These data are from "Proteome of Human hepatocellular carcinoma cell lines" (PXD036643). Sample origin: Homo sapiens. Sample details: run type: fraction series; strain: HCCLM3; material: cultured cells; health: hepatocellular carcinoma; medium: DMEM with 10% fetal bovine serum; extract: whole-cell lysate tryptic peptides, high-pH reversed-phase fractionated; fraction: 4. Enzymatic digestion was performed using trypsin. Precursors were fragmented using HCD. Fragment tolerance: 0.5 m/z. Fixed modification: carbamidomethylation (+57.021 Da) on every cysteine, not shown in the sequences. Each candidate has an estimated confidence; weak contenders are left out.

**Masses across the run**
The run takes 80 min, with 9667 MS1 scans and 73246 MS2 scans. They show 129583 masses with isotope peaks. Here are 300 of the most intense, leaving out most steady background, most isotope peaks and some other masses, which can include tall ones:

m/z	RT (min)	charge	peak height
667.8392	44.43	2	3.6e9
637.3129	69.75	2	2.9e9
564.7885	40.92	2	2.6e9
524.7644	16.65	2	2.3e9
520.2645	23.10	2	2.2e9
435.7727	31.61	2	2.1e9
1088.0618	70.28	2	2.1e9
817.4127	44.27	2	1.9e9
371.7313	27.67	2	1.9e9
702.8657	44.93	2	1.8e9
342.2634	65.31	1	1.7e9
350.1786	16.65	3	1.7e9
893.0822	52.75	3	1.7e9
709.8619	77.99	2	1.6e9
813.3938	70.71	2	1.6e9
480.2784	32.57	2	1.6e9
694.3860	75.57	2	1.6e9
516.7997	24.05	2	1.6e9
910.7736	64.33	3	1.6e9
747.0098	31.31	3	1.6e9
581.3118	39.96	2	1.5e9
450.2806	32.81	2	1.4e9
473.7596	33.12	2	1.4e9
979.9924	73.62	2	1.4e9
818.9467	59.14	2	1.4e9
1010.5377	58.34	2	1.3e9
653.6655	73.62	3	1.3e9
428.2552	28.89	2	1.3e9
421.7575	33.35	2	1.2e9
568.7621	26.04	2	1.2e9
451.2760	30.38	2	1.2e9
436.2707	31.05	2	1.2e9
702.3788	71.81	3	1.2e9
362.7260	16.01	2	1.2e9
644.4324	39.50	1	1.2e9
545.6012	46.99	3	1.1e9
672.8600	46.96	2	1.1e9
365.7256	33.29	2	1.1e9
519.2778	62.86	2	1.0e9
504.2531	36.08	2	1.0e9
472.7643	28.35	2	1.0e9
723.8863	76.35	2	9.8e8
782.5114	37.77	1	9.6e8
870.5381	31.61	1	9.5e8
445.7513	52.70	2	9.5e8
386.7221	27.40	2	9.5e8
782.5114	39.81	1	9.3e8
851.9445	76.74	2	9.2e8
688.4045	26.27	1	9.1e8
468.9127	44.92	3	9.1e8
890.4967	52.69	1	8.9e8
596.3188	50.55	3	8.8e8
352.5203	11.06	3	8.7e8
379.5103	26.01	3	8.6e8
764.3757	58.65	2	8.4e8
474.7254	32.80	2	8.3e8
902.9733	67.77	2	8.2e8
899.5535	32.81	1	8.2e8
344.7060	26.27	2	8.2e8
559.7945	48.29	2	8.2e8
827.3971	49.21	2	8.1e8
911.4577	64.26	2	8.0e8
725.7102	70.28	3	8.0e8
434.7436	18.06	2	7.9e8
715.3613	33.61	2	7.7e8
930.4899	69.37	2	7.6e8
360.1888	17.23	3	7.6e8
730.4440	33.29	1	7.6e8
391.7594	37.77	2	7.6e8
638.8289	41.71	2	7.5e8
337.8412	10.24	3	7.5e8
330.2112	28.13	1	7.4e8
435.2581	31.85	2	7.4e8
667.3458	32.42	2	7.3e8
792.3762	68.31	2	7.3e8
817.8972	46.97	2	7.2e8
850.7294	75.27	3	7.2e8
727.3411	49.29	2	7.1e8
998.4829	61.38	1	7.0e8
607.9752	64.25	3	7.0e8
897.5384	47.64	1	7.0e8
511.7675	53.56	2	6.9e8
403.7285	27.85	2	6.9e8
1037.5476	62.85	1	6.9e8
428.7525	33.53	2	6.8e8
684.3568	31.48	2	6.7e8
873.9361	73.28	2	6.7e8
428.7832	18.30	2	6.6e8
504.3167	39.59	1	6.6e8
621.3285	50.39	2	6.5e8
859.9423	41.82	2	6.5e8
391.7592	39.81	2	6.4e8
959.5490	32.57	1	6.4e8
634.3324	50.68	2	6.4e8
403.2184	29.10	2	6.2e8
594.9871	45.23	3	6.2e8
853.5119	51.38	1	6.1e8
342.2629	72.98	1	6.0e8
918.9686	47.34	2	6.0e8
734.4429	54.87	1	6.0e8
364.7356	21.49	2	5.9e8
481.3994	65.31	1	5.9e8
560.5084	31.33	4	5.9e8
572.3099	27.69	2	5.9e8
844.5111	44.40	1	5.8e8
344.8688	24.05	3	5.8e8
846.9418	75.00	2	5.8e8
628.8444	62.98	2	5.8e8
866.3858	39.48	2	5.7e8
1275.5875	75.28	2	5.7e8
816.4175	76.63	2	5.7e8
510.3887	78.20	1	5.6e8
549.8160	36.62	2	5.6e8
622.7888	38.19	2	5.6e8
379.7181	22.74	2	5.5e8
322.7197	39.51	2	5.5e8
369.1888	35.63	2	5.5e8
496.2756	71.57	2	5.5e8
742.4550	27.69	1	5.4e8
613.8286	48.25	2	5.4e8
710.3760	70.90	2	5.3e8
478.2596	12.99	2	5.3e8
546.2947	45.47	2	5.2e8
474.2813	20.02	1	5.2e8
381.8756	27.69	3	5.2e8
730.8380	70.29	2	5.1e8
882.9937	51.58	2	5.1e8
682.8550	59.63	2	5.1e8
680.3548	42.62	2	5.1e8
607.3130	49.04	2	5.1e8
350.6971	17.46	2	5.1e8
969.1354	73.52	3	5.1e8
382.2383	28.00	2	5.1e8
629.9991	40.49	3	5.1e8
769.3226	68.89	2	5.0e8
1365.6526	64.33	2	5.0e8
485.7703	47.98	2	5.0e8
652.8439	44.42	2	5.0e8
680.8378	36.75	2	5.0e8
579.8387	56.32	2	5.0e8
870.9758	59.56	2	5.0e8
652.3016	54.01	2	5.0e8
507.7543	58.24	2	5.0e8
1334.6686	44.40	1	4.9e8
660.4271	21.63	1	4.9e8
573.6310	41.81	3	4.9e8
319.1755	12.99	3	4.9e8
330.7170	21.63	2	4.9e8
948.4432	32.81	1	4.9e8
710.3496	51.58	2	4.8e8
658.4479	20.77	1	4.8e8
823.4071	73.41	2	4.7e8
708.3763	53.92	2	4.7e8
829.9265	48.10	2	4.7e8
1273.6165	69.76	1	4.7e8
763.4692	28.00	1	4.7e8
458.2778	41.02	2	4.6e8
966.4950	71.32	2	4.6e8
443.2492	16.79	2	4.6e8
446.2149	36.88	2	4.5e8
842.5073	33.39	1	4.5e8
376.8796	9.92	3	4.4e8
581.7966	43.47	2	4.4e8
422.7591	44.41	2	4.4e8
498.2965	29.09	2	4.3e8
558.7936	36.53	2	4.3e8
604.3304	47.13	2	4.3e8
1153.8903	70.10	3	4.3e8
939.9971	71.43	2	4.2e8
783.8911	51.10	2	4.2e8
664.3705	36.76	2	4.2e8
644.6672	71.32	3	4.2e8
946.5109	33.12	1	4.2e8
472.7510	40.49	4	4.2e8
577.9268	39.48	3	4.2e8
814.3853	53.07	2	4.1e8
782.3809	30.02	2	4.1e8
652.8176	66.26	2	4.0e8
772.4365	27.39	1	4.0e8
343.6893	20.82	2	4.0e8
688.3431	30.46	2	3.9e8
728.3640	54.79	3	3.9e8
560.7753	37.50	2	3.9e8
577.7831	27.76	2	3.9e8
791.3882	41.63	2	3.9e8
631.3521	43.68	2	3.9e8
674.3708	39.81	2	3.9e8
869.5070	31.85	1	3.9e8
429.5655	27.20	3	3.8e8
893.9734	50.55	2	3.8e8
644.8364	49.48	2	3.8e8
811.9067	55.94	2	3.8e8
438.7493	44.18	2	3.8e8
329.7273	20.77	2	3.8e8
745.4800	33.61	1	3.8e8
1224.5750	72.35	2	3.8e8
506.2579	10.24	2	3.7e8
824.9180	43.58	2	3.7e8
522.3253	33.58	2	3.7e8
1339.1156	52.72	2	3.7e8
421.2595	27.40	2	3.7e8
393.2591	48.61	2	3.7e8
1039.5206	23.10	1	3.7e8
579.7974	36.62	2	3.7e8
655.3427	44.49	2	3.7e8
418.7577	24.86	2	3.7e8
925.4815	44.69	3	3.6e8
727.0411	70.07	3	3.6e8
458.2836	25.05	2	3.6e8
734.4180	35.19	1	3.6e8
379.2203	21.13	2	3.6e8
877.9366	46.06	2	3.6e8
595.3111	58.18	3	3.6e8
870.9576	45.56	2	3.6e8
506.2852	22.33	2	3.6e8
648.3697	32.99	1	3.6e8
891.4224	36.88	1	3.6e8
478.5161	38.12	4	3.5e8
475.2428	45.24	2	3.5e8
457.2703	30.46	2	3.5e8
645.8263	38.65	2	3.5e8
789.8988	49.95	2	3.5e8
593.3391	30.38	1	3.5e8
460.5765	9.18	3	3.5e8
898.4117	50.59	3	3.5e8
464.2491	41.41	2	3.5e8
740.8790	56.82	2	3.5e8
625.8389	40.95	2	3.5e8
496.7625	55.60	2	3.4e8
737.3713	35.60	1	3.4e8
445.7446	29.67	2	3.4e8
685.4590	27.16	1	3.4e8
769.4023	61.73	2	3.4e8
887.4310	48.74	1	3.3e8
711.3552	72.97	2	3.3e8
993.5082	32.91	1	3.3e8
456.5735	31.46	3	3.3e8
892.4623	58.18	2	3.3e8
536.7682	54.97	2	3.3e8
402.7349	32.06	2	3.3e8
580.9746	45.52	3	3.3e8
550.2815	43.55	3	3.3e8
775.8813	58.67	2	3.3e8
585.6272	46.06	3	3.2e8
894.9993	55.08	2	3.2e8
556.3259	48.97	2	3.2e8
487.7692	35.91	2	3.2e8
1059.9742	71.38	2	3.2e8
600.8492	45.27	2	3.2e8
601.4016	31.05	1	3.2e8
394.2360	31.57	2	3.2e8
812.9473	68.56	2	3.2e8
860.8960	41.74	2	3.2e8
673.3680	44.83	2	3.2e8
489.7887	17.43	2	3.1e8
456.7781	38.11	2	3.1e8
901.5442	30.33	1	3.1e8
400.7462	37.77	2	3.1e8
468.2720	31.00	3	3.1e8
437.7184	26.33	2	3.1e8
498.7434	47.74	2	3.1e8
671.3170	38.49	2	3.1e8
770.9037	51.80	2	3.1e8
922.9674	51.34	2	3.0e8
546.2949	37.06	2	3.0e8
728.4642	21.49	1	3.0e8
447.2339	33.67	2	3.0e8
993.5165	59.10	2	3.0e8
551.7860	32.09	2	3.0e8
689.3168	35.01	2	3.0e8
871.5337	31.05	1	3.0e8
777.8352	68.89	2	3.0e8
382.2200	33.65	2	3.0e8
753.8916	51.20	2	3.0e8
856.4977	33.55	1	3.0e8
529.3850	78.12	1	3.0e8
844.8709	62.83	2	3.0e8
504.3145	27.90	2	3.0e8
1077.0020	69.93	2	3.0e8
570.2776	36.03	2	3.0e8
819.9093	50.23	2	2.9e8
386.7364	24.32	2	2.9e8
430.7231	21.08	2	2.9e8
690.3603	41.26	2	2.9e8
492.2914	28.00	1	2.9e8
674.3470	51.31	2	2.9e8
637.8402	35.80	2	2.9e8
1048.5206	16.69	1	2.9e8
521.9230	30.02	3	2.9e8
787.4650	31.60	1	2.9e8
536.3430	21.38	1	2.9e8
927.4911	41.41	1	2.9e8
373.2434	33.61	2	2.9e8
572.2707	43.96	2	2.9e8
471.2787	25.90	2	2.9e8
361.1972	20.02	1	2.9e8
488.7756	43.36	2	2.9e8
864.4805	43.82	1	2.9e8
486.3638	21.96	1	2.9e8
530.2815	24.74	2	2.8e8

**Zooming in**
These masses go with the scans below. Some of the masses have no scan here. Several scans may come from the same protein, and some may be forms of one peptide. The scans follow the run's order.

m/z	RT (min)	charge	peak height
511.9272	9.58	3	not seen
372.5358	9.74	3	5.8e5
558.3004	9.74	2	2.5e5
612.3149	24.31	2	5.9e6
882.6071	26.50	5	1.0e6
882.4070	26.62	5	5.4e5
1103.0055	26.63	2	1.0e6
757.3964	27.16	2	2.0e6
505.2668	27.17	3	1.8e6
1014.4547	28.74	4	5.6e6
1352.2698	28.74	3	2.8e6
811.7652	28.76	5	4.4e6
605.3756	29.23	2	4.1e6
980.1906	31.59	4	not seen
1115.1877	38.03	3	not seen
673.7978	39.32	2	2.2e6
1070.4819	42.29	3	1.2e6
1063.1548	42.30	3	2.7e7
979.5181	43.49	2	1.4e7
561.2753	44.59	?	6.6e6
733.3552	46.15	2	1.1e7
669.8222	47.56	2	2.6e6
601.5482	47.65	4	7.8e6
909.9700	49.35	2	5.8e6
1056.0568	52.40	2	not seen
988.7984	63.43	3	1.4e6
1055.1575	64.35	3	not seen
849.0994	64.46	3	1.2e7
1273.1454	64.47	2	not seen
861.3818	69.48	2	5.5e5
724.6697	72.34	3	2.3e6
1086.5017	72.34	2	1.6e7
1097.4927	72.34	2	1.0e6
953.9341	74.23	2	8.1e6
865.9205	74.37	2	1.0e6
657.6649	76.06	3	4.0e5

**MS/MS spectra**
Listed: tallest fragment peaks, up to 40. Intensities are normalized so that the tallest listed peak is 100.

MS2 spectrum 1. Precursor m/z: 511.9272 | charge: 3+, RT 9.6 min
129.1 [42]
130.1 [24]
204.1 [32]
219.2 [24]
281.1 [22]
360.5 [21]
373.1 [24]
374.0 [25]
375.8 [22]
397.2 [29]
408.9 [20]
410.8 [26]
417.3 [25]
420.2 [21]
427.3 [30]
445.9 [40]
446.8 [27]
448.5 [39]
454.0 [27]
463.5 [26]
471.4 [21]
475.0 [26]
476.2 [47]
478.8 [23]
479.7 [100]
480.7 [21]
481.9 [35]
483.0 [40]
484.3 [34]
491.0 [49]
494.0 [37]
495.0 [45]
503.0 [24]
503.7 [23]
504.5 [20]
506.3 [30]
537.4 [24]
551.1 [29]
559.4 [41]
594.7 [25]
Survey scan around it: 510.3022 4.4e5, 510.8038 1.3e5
Fragment annotation: y2 204.1; y5 417.3; y11++ 484.3; b9++ 491.0; b10++ 559.4; b11++ 594.7; y1-H2O 129.1
Leading candidate: CHLRPGSTAHAAAGK - 90%

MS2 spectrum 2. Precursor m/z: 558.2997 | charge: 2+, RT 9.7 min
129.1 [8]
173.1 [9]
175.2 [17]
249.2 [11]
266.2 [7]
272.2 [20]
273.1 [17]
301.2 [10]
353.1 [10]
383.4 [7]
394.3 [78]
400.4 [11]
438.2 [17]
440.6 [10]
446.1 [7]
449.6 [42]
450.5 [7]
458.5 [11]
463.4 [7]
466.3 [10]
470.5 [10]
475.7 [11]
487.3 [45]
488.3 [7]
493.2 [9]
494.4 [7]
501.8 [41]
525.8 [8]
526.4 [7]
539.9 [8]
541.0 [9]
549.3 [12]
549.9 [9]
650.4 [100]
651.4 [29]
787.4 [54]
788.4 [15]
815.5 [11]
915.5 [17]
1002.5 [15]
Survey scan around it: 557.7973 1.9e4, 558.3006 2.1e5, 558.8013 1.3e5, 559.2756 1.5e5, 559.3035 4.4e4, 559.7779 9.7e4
Fragment annotation: y1 175.2; y2 272.2; y3 400.4; y4 487.3; y5 650.4; y6 787.4; y6++ 394.3; y7 915.5; y7++ 458.5; y8 1002.5; y8++ 501.8; b4 466.3; a2 173.1; a3 301.2; p-H2O++ 549.3; y4 M+1 488.3; y5 M+1 651.4; y6 M+1 788.4
Leading candidate: ISQHYSKPR - 99%

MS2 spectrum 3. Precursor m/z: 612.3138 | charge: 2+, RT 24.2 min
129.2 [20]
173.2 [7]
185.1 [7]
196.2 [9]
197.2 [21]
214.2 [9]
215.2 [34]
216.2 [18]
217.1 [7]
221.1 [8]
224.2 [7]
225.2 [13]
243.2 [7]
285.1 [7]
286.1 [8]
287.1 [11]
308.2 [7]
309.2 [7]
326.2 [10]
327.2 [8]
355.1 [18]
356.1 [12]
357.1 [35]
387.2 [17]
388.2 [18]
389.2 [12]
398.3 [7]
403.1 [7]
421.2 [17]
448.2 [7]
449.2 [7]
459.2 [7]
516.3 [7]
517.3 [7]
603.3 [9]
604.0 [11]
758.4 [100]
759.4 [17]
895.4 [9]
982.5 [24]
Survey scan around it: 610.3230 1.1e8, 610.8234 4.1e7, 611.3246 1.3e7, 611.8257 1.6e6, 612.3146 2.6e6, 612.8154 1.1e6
Fragment annotation: y7 758.4; y9 982.5; y4-NH3 459.2; b2-H2O 224.2; b2-NH3 225.2; a2 214.2; y8 or b8 895.4; p-H2O++ 603.3; y7 M+1 759.4
Leading candidate: QLSHPANFGPR - 55%

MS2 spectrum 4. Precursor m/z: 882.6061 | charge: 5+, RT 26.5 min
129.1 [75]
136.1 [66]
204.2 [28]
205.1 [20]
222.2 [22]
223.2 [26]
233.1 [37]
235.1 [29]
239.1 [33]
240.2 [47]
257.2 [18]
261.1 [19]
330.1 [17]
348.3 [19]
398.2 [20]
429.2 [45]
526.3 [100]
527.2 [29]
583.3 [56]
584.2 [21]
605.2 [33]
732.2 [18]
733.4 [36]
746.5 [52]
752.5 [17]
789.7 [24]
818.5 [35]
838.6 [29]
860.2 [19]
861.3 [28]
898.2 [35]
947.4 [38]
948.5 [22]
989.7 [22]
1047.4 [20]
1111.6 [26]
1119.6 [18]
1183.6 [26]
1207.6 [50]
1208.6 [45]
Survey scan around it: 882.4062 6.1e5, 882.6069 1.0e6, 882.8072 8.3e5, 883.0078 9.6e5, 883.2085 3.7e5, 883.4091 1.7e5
Fragment annotation: y2 204.2; y4 429.2; y5 526.3; y6 583.3; y7 746.5; y9 947.4; y11 1207.6; b2 257.2; b6 605.2; b7 733.4; b8 861.3; b21++ 1119.6; b22+++ 789.7; b2-H2O 239.1; y1-H2O or b2++ 129.1; b22++ or b32+++ 1183.6; imm. Y 136.1; y5 M+1 527.2; y6 M+1 584.2; y9 M+1 948.5; y11 M+1 1208.6
Leading candidate: KQPHGGQQKPSYGSGYQSHQGQQQSYNQSPYSNYGPPQGK selected as M+1 - 75% or KQPHGGQQKPSYGSGYQSHQGQQQSYNQSPYSN(+0.98)YGPPQGK - 10%

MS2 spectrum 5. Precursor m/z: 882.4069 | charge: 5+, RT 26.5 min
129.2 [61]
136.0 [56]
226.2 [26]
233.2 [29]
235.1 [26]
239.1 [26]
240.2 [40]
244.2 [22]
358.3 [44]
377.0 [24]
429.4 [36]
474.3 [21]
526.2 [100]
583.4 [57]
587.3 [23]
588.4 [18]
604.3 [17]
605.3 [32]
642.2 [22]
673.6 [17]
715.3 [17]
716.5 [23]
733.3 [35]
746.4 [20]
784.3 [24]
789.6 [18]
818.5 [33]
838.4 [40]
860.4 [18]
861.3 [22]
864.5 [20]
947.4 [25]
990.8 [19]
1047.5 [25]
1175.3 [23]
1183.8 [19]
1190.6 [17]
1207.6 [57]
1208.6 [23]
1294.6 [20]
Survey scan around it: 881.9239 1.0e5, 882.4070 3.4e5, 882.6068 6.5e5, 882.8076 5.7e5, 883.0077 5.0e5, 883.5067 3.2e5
Fragment annotation: y4 429.4; y5 526.2; y6 583.4; y7 746.4; y8 860.4; y9 947.4; y11 1207.6; y11++ 604.3; y12 1294.6; b6 605.3; b7 733.3; b8 861.3; b22+++ 789.6; y11-NH3 1190.6; b2-H2O 239.1; b2-NH3 240.2; b7-H2O 715.3; b7-NH3 716.5; b2++ or y1-H2O 129.2; b4-NH3 or y9++ 474.3; b6-H2O or b11++ 587.3; b22++ or b32+++ 1183.8; imm. Y 136.0; y11 M+1 1208.6
Leading candidate: KQPHGGQQKPSYGSGYQSHQGQQQSYNQSPYSNYGPPQGK - 90%

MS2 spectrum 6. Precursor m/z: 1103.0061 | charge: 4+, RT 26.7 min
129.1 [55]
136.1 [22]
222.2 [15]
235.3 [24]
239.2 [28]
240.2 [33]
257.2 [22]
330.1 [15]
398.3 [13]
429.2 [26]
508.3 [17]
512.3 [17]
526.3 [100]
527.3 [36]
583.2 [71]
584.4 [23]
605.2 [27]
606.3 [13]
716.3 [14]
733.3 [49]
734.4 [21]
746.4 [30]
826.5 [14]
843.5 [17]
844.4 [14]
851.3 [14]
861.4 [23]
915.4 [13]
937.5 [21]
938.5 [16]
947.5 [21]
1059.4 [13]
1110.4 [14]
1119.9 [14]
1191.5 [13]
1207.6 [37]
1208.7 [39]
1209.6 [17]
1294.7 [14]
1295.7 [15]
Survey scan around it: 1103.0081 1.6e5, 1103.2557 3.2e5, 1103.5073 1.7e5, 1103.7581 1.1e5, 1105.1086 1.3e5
Fragment annotation: y4 429.2; y5 526.3; y6 583.2; y7 746.4; y9 947.5; y10 1110.4; y11 1207.6; y12 1294.7; b2 257.2; b6 605.2; b7 733.3; b8 861.4; b17++ 915.4; b21++ 1119.9; y5-H2O 508.3; b2-H2O 239.2; b2-NH3 240.2; b7-NH3 716.3; y1-H2O or b2++ 129.1; b8-H2O or y8-NH3 843.5; imm. Y 136.1; y5 M+1 527.3; y6 M+1 584.4; b6 M+1 606.3; b7 M+1 734.4
Leading candidate: KQPHGGQQKPSYGSGYQSHQGQQQSYNQSPYSNYGPPQGK selected as M+1 - 75%

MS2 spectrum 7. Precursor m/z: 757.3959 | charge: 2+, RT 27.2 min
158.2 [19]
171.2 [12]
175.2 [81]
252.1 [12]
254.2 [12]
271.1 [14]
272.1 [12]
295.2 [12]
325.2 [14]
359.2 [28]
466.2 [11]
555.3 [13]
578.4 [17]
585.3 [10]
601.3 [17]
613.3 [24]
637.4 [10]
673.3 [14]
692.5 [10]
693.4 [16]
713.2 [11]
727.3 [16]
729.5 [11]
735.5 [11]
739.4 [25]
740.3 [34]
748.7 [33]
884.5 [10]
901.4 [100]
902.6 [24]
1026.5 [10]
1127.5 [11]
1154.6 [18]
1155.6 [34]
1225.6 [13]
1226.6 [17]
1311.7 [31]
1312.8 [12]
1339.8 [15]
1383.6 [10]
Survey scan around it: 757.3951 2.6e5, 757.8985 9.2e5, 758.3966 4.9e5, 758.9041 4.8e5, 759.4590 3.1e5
Fragment annotation: y1 175.2; y3 359.2; y7 673.3; y9 901.4; b2 171.2; b3 272.1; b6 613.3; b11 1026.5; b12 1155.6; b12++ 578.4; b13 1226.6; b14 1339.8; y2-NH3 271.1; y9-NH3 884.5; y11-NH3 1154.6; y12-NH3 1225.6; y14-NH3 1383.6; b3-H2O 254.2; b4-H2O 325.2; b7-NH3 693.4; a6 585.3; a12 1127.5; p-H2O++ 748.7; y9 M+1 902.6
Leading candidate: IGTANRPMGAGEALR - 99%

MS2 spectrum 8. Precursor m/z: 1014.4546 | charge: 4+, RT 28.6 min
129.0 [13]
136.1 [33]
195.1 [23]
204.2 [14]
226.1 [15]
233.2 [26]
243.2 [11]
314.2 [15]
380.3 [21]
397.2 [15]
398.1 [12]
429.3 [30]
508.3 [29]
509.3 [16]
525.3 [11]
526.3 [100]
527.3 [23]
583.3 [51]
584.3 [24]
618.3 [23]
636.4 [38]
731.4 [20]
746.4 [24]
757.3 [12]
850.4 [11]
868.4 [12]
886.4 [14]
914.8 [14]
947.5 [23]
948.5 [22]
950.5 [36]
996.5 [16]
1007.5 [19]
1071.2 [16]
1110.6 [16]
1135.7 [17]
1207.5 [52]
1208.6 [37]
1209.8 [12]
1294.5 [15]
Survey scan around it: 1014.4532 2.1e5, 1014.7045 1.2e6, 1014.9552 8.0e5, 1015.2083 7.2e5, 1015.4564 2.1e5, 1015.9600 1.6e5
Relative to scan 5, the neutral mass is about 353.21 Da lighter. Shared peaks include that scan's y4, y5, y6, y7, y9, y11 and y12. Shifted by that mass: scan 5's b7 to 380.3 (b4 here), b8 to 508.3 (b5 here).
Fragment annotation: y2 204.2; y4 429.3; y5 526.3; y6 583.3; y7 746.4; y9 947.5; y10 1110.6; y11 1207.5; y12 1294.5; b2 195.1; b4 380.3; b5 508.3; b6 636.4; b20++ 1071.2; b21+++ 757.3; b26+++ 950.5; y1-H2O 129.0; y3-H2O 314.2; b6-H2O 618.3; b16++ or y15++ 850.4; imm. Y 136.1; y5 M+1 527.3; y6 M+1 584.3; y11 M+1 1208.6
Leading candidate: HGGQQKPSYGSGYQSHQGQQQSYNQSPYSNYGPPQGK - 90%

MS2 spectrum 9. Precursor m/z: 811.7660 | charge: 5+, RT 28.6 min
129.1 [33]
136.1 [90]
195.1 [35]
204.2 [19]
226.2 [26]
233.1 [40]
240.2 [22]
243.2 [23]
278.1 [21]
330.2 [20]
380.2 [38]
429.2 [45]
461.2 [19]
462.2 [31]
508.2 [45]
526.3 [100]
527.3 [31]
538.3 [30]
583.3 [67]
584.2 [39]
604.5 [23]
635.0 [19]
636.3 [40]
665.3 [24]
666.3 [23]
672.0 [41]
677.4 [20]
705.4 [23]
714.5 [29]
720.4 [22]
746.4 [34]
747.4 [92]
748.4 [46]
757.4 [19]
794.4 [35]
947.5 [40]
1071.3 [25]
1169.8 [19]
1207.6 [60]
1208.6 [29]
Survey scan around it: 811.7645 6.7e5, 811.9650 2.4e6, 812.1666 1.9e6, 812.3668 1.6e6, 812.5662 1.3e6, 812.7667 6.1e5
Same neutral mass as scan 8, at another charge and at about the same time. Shared peaks include that scan's b20++, y2, y4, y5, y6, y7, y9 and y11.
Fragment annotation: y2 204.2; y4 429.2; y5 526.3; y6 583.3; y7 746.4; y9 947.5; y11 1207.6; y11++ 604.5; b2 195.1; b4 380.2; b5 508.2; b6 636.3; b19+++ 672.0; b20++ 1071.3; b20+++ 714.5; y1-H2O 129.1; a7 705.4; b22-H2O++ or y21-H2O++ 1169.8; imm. Y 136.1; y5 M+1 527.3; y11 M+1 1208.6
Leading candidate: HGGQQKPSYGSGYQSHQGQQQSYNQSPYSNYGPPQGK - 90%

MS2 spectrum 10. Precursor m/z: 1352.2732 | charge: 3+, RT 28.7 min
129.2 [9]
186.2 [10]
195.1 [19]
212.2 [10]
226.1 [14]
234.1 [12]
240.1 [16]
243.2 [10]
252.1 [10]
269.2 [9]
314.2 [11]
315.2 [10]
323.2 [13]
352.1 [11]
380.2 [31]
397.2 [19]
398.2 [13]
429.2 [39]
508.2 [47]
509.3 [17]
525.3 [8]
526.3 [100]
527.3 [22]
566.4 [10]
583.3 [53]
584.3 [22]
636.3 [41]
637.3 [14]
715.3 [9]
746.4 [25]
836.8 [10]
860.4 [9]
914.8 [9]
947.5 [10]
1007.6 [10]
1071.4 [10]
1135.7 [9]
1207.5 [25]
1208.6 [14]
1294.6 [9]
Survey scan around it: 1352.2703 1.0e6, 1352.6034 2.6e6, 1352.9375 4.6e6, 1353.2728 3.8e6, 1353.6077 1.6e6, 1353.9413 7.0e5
The same neutral mass as scan 9, at another charge and at about the same time. Shared peaks include that scan's b6, b20++, y4, y5, y6, y7, y9 and y11.
Fragment annotation: y4 429.2; y5 526.3; y6 583.3; y7 746.4; y8 860.4; y9 947.5; y11 1207.5; y12 1294.6; b2 195.1; b3 252.1; b4 380.2; b5 508.2; b6 636.3; b20++ 1071.4; y2-H2O 186.2; y3-H2O 314.2; y6-NH3 566.4; b3-H2O 234.1; b7-H2O 715.3; a4 352.1; y5 M+1 527.3; y6 M+1 584.3; b6 M+1 637.3; y11 M+1 1208.6
Leading candidate: HGGQQKPSYGSGYQSHQGQQQSYNQSPYSNYGPPQGK - 90%

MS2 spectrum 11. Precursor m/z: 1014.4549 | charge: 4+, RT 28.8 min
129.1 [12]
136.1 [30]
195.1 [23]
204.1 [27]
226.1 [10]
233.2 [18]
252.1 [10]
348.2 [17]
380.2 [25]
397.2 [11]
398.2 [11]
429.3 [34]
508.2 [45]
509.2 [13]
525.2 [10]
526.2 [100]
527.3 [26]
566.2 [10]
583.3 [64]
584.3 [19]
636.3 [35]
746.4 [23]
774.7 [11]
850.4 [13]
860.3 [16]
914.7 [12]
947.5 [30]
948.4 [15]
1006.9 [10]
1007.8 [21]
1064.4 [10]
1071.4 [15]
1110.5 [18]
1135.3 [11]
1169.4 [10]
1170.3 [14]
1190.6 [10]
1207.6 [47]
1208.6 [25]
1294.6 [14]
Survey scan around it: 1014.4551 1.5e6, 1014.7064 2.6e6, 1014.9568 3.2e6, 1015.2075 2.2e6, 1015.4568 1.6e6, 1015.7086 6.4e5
Same precursor as scan 8 and at about the same time. Recurring here: scan 8's y4, y5, y6, y7, y9, y10, y11 and y12.
Fragment annotation: y2 204.1; y4 429.3; y5 526.2; y6 583.3; y7 746.4; y8 860.3; y9 947.5; y10 1110.5; y11 1207.6; y12 1294.6; b2 195.1; b3 252.1; b4 380.2; b5 508.2; b6 636.3; b17++ 914.7; b19++ 1006.9; b20++ 1071.4; b21++ 1135.3; y1-H2O 129.1; y6-NH3 566.2; y11-NH3 1190.6; b16++ or y15++ 850.4; b22-H2O++ or y21-H2O++ 1169.4; imm. Y 136.1; y5 M+1 527.3; y6 M+1 584.3; y9 M+1 948.4; y11 M+1 1208.6
Leading candidate: HGGQQKPSYGSGYQSHQGQQQSYNQSPYSNYGPPQGK - 99%

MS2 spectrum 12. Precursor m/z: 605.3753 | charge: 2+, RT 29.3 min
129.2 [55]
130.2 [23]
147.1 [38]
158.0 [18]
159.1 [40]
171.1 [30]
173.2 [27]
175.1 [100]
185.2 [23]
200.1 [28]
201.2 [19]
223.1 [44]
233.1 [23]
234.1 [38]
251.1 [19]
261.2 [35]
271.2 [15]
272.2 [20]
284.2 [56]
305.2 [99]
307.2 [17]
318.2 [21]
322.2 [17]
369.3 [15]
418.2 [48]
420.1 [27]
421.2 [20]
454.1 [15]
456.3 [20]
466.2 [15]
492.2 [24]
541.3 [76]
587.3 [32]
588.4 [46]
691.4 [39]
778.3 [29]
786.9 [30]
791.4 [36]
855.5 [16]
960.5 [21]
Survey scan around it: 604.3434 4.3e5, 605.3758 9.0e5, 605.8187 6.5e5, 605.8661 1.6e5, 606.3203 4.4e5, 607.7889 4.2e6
Fragment annotation: y1 147.1; y2 234.1; y5 588.4; y7++ 456.3; y9++ 541.3; b2 200.1; y1-H2O 129.2; a3 271.2; imm. W 159.1
Leading candidate: KAVWHKLLSK - 98%

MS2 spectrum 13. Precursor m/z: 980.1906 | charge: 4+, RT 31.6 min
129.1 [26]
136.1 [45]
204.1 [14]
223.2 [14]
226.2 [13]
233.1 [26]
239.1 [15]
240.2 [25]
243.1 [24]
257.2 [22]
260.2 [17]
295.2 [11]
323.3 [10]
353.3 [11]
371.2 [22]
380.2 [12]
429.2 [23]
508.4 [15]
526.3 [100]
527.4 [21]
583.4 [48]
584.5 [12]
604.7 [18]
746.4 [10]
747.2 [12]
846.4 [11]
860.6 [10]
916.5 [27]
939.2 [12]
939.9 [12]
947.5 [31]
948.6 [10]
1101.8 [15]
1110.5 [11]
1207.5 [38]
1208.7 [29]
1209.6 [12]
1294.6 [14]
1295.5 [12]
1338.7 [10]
Compared with scan 8, the neutral mass is about 137.06 Da lighter. The peaks in common include that scan's y4, y5, y6, y7, y9, y10, y11 and y12. Shifted by that mass: that scan's b4 to 243.1 (b3 here), b5 to 371.2 (b4 here).
Fragment annotation: y2 204.1; y4 429.2; y5 526.3; y6 583.4; y7 746.4; y8 860.6; y9 947.5; y10 1110.5; y11 1207.5; y12 1294.6; b3 243.1; b4 371.2; b8 846.4; b13 1338.7; y1-H2O 129.1; imm. Y 136.1; y5 M+1 527.4; y6 M+1 584.5; y9 M+1 948.6; y11 M+1 1208.7; y12 M+1 1295.5
Leading candidate: GGQQKPSYGSGYQSHQGQQQSYNQSPYSNYGPPQGK - 90%

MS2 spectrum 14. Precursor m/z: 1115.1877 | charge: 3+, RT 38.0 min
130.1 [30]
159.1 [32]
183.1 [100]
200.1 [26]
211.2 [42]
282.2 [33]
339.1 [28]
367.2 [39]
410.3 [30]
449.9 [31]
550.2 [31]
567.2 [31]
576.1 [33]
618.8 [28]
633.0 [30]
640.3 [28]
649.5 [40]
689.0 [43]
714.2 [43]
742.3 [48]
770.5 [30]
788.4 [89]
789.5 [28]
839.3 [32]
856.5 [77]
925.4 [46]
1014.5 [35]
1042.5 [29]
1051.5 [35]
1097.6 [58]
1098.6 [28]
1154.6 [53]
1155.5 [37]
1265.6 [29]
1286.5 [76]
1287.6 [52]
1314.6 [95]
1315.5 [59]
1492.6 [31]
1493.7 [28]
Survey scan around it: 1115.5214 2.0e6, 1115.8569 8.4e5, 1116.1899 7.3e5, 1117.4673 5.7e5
Fragment annotation: y3 367.2; y7 788.4; y8 925.4; y10 1097.6; y11 1154.6; y14 1492.6; b6 742.3; b7 856.5; b8 1042.5; b9++ 550.2; b11 1314.6; y1-NH3 130.1; y12-NH3 1265.6; y12-H2O++ 633.0; imm. W 159.1; y7 M+1 789.5; y10 M+1 1098.6; y11 M+1 1155.5; b11 M+1 1315.5; y14 M+1 1493.7
Leading candidate: RQTNNQNWGSQPIAQQPLQGGDHSGNYGYK - 90%

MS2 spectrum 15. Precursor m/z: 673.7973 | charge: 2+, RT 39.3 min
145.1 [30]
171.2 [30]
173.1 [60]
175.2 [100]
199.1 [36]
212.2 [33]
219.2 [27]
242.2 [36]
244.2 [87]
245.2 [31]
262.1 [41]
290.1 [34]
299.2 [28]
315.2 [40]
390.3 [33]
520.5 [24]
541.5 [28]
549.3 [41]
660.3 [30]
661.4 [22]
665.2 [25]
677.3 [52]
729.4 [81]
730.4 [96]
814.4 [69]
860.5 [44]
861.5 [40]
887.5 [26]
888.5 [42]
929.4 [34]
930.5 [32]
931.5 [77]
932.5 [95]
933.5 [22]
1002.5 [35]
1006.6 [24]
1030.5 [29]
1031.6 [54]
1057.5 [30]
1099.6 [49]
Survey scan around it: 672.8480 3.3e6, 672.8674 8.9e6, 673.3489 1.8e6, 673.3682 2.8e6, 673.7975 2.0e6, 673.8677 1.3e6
Fragment annotation: y1 175.2; y4 549.3; y5 677.3; y6 814.4; y7 929.4; y8 1057.5; b2 290.1; y5-NH3 660.3; y8-H2O++ 520.5; a2 262.1; a3 390.3
Leading candidate: CEQDHQNFLR - 99%

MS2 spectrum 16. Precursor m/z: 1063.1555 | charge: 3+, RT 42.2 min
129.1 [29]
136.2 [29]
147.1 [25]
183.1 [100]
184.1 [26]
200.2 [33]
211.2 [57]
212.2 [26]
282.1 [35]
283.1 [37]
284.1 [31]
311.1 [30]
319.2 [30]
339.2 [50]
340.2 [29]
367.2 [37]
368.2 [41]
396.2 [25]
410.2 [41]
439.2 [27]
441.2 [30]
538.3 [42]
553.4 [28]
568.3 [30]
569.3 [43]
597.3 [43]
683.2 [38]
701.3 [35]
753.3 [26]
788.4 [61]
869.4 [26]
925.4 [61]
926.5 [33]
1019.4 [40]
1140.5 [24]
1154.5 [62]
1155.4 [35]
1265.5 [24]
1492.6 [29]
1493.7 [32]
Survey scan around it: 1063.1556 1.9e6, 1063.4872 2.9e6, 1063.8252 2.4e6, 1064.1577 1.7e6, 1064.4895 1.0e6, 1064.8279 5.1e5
Compared with scan 14, this peptide measures about 156.10 Da lighter. The peaks in common include scan 14's y3, y7, y8, y11 and y14.
Fragment annotation: y1 147.1; y3 367.2; y6 701.3; y7 788.4; y8 925.4; y11 1154.5; y14 1492.6; y1-H2O 129.1; y12-NH3 1265.5; b4-NH3 441.2; b5-NH3 569.3; b7-NH3 869.4; b10-H2O 1140.5; imm. Y 136.2; y8 M+1 926.5; y11 M+1 1155.4; y14 M+1 1493.7
Leading candidate: QTNNQNWGSQPIAQQPLQGGDHSGNYGYK - 90%

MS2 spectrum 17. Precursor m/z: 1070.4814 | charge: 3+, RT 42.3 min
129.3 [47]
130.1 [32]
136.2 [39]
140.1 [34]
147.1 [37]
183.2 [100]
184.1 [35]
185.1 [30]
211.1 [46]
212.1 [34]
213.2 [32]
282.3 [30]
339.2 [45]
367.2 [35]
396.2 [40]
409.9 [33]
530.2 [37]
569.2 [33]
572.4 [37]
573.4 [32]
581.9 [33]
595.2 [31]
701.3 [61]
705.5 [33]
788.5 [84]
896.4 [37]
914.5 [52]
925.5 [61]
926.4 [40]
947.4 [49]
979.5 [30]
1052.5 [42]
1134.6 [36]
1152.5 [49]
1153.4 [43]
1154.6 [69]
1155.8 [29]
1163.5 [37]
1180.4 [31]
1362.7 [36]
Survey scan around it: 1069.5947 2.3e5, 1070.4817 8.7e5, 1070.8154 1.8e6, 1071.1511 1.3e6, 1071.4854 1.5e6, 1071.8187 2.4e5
Fragment annotation: -
Leading candidate: none found

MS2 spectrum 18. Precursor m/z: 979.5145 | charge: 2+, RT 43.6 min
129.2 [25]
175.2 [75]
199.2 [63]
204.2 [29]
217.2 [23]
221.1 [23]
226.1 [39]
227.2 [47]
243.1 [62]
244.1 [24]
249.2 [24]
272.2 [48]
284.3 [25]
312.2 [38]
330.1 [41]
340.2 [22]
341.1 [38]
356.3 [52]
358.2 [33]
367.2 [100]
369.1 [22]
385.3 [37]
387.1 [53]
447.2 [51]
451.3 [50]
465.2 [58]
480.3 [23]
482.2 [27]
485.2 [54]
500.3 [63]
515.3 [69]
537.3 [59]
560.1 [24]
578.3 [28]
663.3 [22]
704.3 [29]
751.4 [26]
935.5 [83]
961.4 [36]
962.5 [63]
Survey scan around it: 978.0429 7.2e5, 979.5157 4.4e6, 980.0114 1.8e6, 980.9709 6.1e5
Fragment annotation: y6 704.3; b2 227.2; b3 341.1; y1-H2O 129.2; b4-H2O 451.3; a2 199.2
Leading candidate: IINQISTNEIQSDQNLK - 30% or QNPQIDHASFPPQLLPR - 15%

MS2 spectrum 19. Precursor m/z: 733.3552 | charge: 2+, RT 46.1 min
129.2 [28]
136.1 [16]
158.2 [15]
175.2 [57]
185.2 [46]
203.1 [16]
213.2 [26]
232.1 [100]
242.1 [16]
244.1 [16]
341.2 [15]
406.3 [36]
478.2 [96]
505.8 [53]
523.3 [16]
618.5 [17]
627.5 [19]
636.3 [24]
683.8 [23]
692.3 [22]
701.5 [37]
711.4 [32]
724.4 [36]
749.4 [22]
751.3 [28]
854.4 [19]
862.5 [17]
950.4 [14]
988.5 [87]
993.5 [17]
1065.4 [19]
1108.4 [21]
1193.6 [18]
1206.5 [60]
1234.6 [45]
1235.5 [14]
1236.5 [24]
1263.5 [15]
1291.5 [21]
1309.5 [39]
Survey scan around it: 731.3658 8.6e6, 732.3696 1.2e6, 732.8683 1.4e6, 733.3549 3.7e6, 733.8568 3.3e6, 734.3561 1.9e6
Fragment annotation: y1 175.2; y2 232.1; y10 988.5; y12++ 627.5; y13++ 683.8; b2 213.2; b3 341.2; b4 478.2; b12 1234.6; b13 1291.5; y1-NH3 158.2; y11-NH3 1108.4; y12-NH3 1236.5; y12-H2O++ 618.5; a2 185.2; a7 751.3; a13 1263.5; p-H2O++ 724.4
Leading candidate: VLQDMGLPTGAEGR + a sodium ion in place of a proton (+21.982 Da) (site open) - 40%

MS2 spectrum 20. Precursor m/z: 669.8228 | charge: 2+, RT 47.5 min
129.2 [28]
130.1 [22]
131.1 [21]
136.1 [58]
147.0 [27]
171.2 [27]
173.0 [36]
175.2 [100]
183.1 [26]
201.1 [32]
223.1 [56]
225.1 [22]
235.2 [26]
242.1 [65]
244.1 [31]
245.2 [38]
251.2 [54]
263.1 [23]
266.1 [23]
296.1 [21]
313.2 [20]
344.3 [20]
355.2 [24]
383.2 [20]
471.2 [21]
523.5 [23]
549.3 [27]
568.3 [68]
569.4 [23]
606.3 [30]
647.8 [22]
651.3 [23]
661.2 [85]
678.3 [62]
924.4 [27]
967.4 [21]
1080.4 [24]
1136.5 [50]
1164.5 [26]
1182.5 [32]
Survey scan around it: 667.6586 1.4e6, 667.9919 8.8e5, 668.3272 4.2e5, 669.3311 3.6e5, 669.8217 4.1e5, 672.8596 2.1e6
Fragment annotation: y1 175.2; y9++ 549.3; b2 242.1; b3 355.2; b5 678.3; b10 1164.5; y4-H2O 471.2; y8-NH3 967.4; y9-NH3 1080.4; b2-NH3 225.1
Leading candidate: LQIWDTAGQER with a sodium ion in place of a proton (+21.982 Da) (unlocalised) - 30% or LQLWDTAGQER plus a sodium ion in place of a proton (+21.982 Da), site not determined - 5%

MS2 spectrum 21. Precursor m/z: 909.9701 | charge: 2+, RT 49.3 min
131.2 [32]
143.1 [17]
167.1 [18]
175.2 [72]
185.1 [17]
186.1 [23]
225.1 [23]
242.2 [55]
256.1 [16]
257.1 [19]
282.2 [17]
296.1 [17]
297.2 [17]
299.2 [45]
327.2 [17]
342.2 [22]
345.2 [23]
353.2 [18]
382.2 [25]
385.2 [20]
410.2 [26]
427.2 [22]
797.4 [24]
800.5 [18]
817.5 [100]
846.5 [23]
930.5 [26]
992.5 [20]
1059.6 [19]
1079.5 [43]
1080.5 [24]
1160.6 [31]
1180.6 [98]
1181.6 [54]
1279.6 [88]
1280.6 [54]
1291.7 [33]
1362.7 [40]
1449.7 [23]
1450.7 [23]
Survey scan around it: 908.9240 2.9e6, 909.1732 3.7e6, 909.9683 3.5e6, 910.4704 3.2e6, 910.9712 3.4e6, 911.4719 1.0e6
Fragment annotation: y1 175.2; y8 992.5; y9 1079.5; y10 1180.6; y11 1279.6; y13 1449.7; b2 242.2; b4 427.2; y3-H2O 385.2; b2-NH3 225.1; b3-NH3 353.2; b4-NH3 410.2; a3 342.2; y9 M+1 1080.5; y10 M+1 1181.6; y11 M+1 1280.6; y13 M+1 1450.7
Leading candidate: LQQGIVTSTTQQMIDR - 99%

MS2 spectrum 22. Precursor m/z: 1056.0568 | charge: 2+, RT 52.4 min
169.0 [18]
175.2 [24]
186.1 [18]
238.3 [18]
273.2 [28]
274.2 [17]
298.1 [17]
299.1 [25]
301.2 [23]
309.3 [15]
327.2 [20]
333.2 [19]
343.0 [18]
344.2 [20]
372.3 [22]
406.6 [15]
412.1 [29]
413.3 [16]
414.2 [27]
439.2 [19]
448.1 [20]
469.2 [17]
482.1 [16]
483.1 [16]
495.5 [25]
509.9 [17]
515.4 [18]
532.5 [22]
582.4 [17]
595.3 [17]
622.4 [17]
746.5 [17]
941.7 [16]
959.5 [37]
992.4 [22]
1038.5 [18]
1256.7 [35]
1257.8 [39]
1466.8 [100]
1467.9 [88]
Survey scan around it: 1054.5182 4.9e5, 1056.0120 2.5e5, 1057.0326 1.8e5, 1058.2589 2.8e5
Fragment annotation: y1 175.2; y5 532.5; y7 746.5; y9 959.5; y12 1256.7; b3 273.2; b4 372.3; y4-NH3 414.2; y9-H2O 941.7; a4 344.2; y14 or b15 1466.8
Leading candidate: ASNVSSVPLPAENVTITAGQR - 90%

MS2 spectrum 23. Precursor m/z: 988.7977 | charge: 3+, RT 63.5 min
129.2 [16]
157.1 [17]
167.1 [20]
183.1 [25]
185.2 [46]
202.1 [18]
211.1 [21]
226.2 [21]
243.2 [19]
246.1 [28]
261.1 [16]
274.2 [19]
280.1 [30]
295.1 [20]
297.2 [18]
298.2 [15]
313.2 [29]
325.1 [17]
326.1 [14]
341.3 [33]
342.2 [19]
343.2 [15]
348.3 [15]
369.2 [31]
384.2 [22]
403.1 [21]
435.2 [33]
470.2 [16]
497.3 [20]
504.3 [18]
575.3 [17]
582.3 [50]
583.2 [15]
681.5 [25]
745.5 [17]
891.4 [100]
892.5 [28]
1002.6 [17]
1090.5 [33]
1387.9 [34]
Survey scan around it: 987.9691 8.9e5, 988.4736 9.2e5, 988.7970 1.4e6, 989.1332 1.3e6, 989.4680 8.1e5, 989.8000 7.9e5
Fragment annotation: y3 348.3; y4 435.2; y5 582.3; y6 681.5; y6++ 341.3; y8 891.4; y10 1090.5; y13 1387.9; y9-NH3 1002.6; y5 M+1 583.2; y8 M+1 892.5
Leading candidate: STMENDSSNLDPSQAPSLAQPLVFSNSK - 90%

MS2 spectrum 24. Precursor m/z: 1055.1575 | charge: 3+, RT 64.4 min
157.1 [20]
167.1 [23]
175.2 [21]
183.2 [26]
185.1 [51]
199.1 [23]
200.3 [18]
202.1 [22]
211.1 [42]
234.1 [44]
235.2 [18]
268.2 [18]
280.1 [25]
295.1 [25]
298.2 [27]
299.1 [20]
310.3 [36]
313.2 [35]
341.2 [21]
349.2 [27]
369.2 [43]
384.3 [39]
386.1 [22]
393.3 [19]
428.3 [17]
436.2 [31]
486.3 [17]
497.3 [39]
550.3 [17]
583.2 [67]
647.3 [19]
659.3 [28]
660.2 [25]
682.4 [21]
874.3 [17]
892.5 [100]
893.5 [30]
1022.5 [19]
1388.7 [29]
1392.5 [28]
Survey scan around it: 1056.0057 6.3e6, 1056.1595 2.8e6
Fragment annotation: y2 234.1; y3 349.2; y3++ 175.2; y4 436.2; y5 583.2; y6 682.4; y8 892.5; y13 1388.7; b2 199.1; b6 647.3; b13 1392.5; b4-H2O 369.2; y8 M+1 893.5
Leading candidate: TPSTMENDSSNLDPSQAPSLAQPLVFSN(+0.98)SK - 90%

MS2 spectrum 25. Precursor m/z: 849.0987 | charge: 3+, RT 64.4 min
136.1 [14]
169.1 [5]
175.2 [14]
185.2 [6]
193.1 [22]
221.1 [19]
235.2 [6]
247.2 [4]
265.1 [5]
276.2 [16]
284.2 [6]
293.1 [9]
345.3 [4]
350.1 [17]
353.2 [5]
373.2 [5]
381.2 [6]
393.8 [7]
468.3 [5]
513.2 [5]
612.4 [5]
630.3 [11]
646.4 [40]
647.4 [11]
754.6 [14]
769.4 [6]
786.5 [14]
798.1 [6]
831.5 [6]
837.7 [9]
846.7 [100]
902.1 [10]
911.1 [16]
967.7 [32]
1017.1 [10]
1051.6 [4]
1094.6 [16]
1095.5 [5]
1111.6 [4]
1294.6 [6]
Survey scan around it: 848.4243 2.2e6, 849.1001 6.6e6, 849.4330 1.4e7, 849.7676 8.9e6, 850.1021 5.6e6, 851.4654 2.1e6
Fragment annotation: y1 175.2; y2 276.2; y5 630.3; y6 786.5; y6++ 393.8; y9 1111.6; y13++ 754.6; y14++ 798.1; y15++ 846.7; y16++ 911.1; y17++ 967.7; y18++ 1017.1; b2 221.1; b3 350.1; b4 513.2; y6-NH3 769.4; y9-NH3 1094.6; y11-NH3 1294.6; y15-H2O++ 837.7; y16-H2O++ 902.1; a2 193.1; imm. Y 136.1; y9-NH3 M+1 1095.5
Leading candidate: GYEYVLEPSPVSLPLDRPQETR - 99%

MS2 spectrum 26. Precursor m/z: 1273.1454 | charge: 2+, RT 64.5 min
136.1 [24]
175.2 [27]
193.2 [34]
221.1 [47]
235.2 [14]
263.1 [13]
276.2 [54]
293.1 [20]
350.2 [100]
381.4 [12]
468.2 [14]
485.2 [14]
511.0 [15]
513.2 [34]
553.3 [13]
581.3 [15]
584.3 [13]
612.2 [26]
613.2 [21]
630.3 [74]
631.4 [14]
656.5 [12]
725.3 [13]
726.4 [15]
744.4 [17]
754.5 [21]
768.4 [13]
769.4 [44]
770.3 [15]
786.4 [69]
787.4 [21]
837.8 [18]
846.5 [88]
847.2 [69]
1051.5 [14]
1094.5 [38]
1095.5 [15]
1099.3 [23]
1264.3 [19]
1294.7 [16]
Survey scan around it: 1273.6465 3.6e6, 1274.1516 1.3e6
The same neutral mass as scan 25, in a different charge state and at about the same time. Recurring here: that scan's b3, b4, y1, y2, y5, y6, y13++ and y15++.
Fragment annotation: y1 175.2; y2 276.2; y5 630.3; y6 786.4; y11++ 656.5; y13++ 754.5; y15++ 846.5; b2 221.1; b3 350.2; b4 513.2; b5 612.2; b6 725.3; y6-H2O 768.4; y11-NH3 1294.7; a2 193.2; a4 485.2; a5 584.3; p-H2O++ 1264.3; imm. Y 136.1; y5 M+1 631.4; y6 M+1 787.4
Leading candidate: GYEYVLEPSPVSLPLDRPQETR - 99%

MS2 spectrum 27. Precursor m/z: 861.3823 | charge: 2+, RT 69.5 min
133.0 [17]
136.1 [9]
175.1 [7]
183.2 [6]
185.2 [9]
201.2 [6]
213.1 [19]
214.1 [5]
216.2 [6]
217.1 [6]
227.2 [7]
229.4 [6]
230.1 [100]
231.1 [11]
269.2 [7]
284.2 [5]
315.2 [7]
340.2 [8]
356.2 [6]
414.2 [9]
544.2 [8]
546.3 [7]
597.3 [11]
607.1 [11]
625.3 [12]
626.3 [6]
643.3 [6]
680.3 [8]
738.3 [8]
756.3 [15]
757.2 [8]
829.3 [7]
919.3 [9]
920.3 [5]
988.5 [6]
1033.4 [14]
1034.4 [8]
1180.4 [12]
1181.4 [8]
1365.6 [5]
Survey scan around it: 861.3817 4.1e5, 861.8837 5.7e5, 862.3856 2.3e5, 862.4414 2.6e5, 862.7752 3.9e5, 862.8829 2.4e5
Fragment annotation: y1 133.0; y2 230.1; b6 625.3; b7 756.3; b8 919.3; b9 1033.4; b10 1180.4; y2-NH3 213.1; y3-H2O 340.2; b6-H2O 607.1; b7-H2O 738.3; a6 597.3; imm. Y 136.1; b6 M+1 626.3; b7 M+1 757.2; b8 M+1 920.3; b9 M+1 1034.4; b10 M+1 1181.4
Leading candidate: GDDLSHMYNFLAQPN - 99%

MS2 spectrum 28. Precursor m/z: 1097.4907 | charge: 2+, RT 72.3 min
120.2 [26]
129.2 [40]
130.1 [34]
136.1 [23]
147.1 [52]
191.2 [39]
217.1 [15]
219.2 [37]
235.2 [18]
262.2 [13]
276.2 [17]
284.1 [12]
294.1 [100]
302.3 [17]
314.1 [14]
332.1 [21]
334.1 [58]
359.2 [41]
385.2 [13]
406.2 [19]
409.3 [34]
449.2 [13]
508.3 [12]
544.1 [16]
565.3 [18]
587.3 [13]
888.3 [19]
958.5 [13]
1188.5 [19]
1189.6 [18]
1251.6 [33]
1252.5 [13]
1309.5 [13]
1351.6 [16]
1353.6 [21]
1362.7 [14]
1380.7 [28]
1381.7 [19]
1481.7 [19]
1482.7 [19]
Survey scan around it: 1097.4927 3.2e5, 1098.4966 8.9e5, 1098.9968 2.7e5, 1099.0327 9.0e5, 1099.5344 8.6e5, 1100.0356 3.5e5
Fragment annotation: -
Leading candidate: no reliable match

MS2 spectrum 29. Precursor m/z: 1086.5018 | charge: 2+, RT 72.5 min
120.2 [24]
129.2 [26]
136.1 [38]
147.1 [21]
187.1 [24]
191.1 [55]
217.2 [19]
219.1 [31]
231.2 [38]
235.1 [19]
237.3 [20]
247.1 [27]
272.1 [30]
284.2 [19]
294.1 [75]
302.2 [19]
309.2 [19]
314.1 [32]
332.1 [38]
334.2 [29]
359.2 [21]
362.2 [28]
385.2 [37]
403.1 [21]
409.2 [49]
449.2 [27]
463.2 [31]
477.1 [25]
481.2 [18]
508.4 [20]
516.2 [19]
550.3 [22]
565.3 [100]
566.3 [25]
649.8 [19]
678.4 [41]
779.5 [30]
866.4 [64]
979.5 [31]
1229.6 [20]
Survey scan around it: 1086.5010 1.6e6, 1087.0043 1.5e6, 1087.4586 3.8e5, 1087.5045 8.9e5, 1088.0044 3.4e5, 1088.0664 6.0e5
Fragment annotation: y1 147.1; y2 294.1; y3 409.2; y4 508.4; y5 565.3; y6 678.4; y7 779.5; y8 866.4; y9 979.5; y11 1229.6; b2 219.1; b3 334.2; b4 449.2; b5 550.3; y9-H2O++ 481.2; a2 191.1; imm. Y 136.1; y5 M+1 566.3
Leading candidate: FADDTYTESYISTIGVDFK - 99%

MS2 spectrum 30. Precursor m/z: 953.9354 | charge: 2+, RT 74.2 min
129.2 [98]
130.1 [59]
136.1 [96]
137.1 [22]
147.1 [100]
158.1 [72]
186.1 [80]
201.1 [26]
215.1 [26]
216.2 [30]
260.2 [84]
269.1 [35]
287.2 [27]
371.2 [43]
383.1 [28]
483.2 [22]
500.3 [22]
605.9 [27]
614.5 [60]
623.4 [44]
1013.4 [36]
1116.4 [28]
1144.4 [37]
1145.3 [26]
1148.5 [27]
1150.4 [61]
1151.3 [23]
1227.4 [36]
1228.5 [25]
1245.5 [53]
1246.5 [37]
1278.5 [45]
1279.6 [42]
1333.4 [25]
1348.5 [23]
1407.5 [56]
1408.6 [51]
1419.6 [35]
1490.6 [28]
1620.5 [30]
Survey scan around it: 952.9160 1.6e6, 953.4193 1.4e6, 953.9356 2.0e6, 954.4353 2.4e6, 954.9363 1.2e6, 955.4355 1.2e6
Fragment annotation: -
Leading candidate: no reliable match

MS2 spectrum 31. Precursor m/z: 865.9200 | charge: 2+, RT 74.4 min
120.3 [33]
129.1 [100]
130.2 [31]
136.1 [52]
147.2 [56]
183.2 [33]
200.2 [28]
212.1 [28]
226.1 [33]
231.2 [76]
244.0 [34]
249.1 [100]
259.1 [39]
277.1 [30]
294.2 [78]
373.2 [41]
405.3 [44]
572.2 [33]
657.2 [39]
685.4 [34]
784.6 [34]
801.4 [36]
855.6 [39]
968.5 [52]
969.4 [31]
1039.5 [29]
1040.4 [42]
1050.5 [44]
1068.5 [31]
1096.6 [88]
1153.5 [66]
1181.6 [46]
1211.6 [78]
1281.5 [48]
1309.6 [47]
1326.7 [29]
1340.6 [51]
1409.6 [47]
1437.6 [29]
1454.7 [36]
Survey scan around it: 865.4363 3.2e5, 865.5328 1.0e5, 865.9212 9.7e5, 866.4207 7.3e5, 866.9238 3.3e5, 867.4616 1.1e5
Fragment annotation: -
Leading candidate: not identified

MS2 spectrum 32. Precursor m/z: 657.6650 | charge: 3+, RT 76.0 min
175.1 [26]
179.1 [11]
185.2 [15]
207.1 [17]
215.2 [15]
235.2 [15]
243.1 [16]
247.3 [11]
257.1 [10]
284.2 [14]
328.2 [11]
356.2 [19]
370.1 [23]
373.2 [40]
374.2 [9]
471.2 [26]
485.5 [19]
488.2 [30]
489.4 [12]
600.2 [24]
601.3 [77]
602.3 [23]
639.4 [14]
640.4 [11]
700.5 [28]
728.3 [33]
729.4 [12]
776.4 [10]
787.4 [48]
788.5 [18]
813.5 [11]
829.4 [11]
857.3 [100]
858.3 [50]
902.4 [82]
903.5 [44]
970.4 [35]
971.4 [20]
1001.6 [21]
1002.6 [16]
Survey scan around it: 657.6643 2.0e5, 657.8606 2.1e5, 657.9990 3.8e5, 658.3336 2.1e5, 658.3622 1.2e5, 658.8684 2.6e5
Fragment annotation: y1 175.1; y8 857.3; y14++ 700.5; b4 370.1; b9 813.5; b13++ 601.3; y8 M+1 858.3
Leading candidate: QPSGDSGLAAETSAISQVPR - 50%

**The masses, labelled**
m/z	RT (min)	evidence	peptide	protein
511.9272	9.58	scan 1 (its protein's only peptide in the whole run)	CHLRPGSTAHAAAGK	SLF2 (rests on one peptide)
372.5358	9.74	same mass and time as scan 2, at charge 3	ISQHYSKPR	PAF1
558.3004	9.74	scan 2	ISQHYSKPR	PAF1
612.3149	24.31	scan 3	QLSHPANFGPR (uncertain)	MRPS25, if the peptide is right
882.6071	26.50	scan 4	KQPHGGQQKPSYGSGYQSHQGQQQSYNQSPYSNYGPPQGK selected as M+1 (uncertain)	ILF3, if the peptide is right
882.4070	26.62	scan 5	KQPHGGQQKPSYGSGYQSHQGQQQSYNQSPYSNYGPPQGK	ILF3
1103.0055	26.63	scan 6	KQPHGGQQKPSYGSGYQSHQGQQQSYNQSPYSNYGPPQGK selected as M+1 (uncertain)	ILF3, if the peptide is right
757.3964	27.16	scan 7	IGTANRPMGAGEALR	ILF3
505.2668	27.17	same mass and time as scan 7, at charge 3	IGTANRPMGAGEALR	ILF3
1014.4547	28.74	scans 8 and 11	HGGQQKPSYGSGYQSHQGQQQSYNQSPYSNYGPPQGK	ILF3
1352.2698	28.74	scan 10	HGGQQKPSYGSGYQSHQGQQQSYNQSPYSNYGPPQGK	ILF3
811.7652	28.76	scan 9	HGGQQKPSYGSGYQSHQGQQQSYNQSPYSNYGPPQGK	ILF3
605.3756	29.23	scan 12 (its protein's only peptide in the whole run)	KAVWHKLLSK	RYR1 (or a close relative) (rests on one peptide)
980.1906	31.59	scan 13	GGQQKPSYGSGYQSHQGQQQSYNQSPYSNYGPPQGK	ILF3
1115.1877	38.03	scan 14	RQTNNQNWGSQPIAQQPLQGGDHSGNYGYK	SYNCRIP
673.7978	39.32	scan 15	CEQDHQNFLR	HSPH1
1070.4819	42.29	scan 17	no label	-
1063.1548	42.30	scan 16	QTNNQNWGSQPIAQQPLQGGDHSGNYGYK	SYNCRIP
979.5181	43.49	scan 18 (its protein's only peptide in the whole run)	IINQISTNEIQSDQNLK (only a guess)	ANGPTL2, if the peptide is right (rests on one peptide)
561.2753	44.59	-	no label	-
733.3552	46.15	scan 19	VLQDMGLPTGAEGR plus a sodium ion in place of a proton (+21.982 Da), site not determined (only a guess)	ILF3, if the peptide is right
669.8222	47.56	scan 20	LQIWDTAGQER with a sodium ion in place of a proton (+21.982 Da); the site is not settled (only a guess)	RAB1A (or a close relative), if the peptide is right
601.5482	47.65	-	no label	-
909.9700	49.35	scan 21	LQQGIVTSTTQQMIDR	CARMIL1
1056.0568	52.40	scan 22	ASNVSSVPLPAENVTITAGQR	UBAP2L
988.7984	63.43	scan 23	STMENDSSNLDPSQAPSLAQPLVFSNSK	UBAP2L
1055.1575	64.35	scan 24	TPSTMENDSSNLDPSQAPSLAQPLVFSN(+0.98)SK	UBAP2L
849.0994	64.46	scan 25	GYEYVLEPSPVSLPLDRPQETR	RCC1L
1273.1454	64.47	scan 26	GYEYVLEPSPVSLPLDRPQETR	RCC1L
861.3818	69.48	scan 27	GDDLSHMYNFLAQPN	CARMIL1
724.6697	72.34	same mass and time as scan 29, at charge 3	FADDTYTESYISTIGVDFK	RAB1A (or a close relative)
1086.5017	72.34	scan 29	FADDTYTESYISTIGVDFK	RAB1A (or a close relative)
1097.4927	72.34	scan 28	no label	-
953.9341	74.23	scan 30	no label	-
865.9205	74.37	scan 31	no label	-
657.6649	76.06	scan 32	QPSGDSGLAAETSAISQVPR (uncertain)	BCL7A, if the peptide is right

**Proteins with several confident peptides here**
- Scans 5, 7, 8, 9, 10, 11 and 13: 4 peptides of Interleukin enhancer-binding factor 3 (ILF3, Q12906). These scans cover residues 259-273 and 734-773 of its 894 residues. Scans 4, 6 and 19 may belong here too.
- Scans 14 and 16: 2 peptides of Heterogeneous nuclear ribonucleoprotein Q (SYNCRIP, O60506). These scans cover residues 578-607 of its 623 residues.
- Scans 21 and 27: 2 peptides of F-actin-uncapping protein LRRC16A (CARMIL1, Q5VZK9). These scans cover residues 351-365 and 678-693 of its 1371 residues.
- Scans 22, 23 and 24: 3 peptides of Ubiquitin-associated protein 2-like (UBAP2L, Q14157). These scans cover residues 261-281 and 291-320 of its 1087 residues.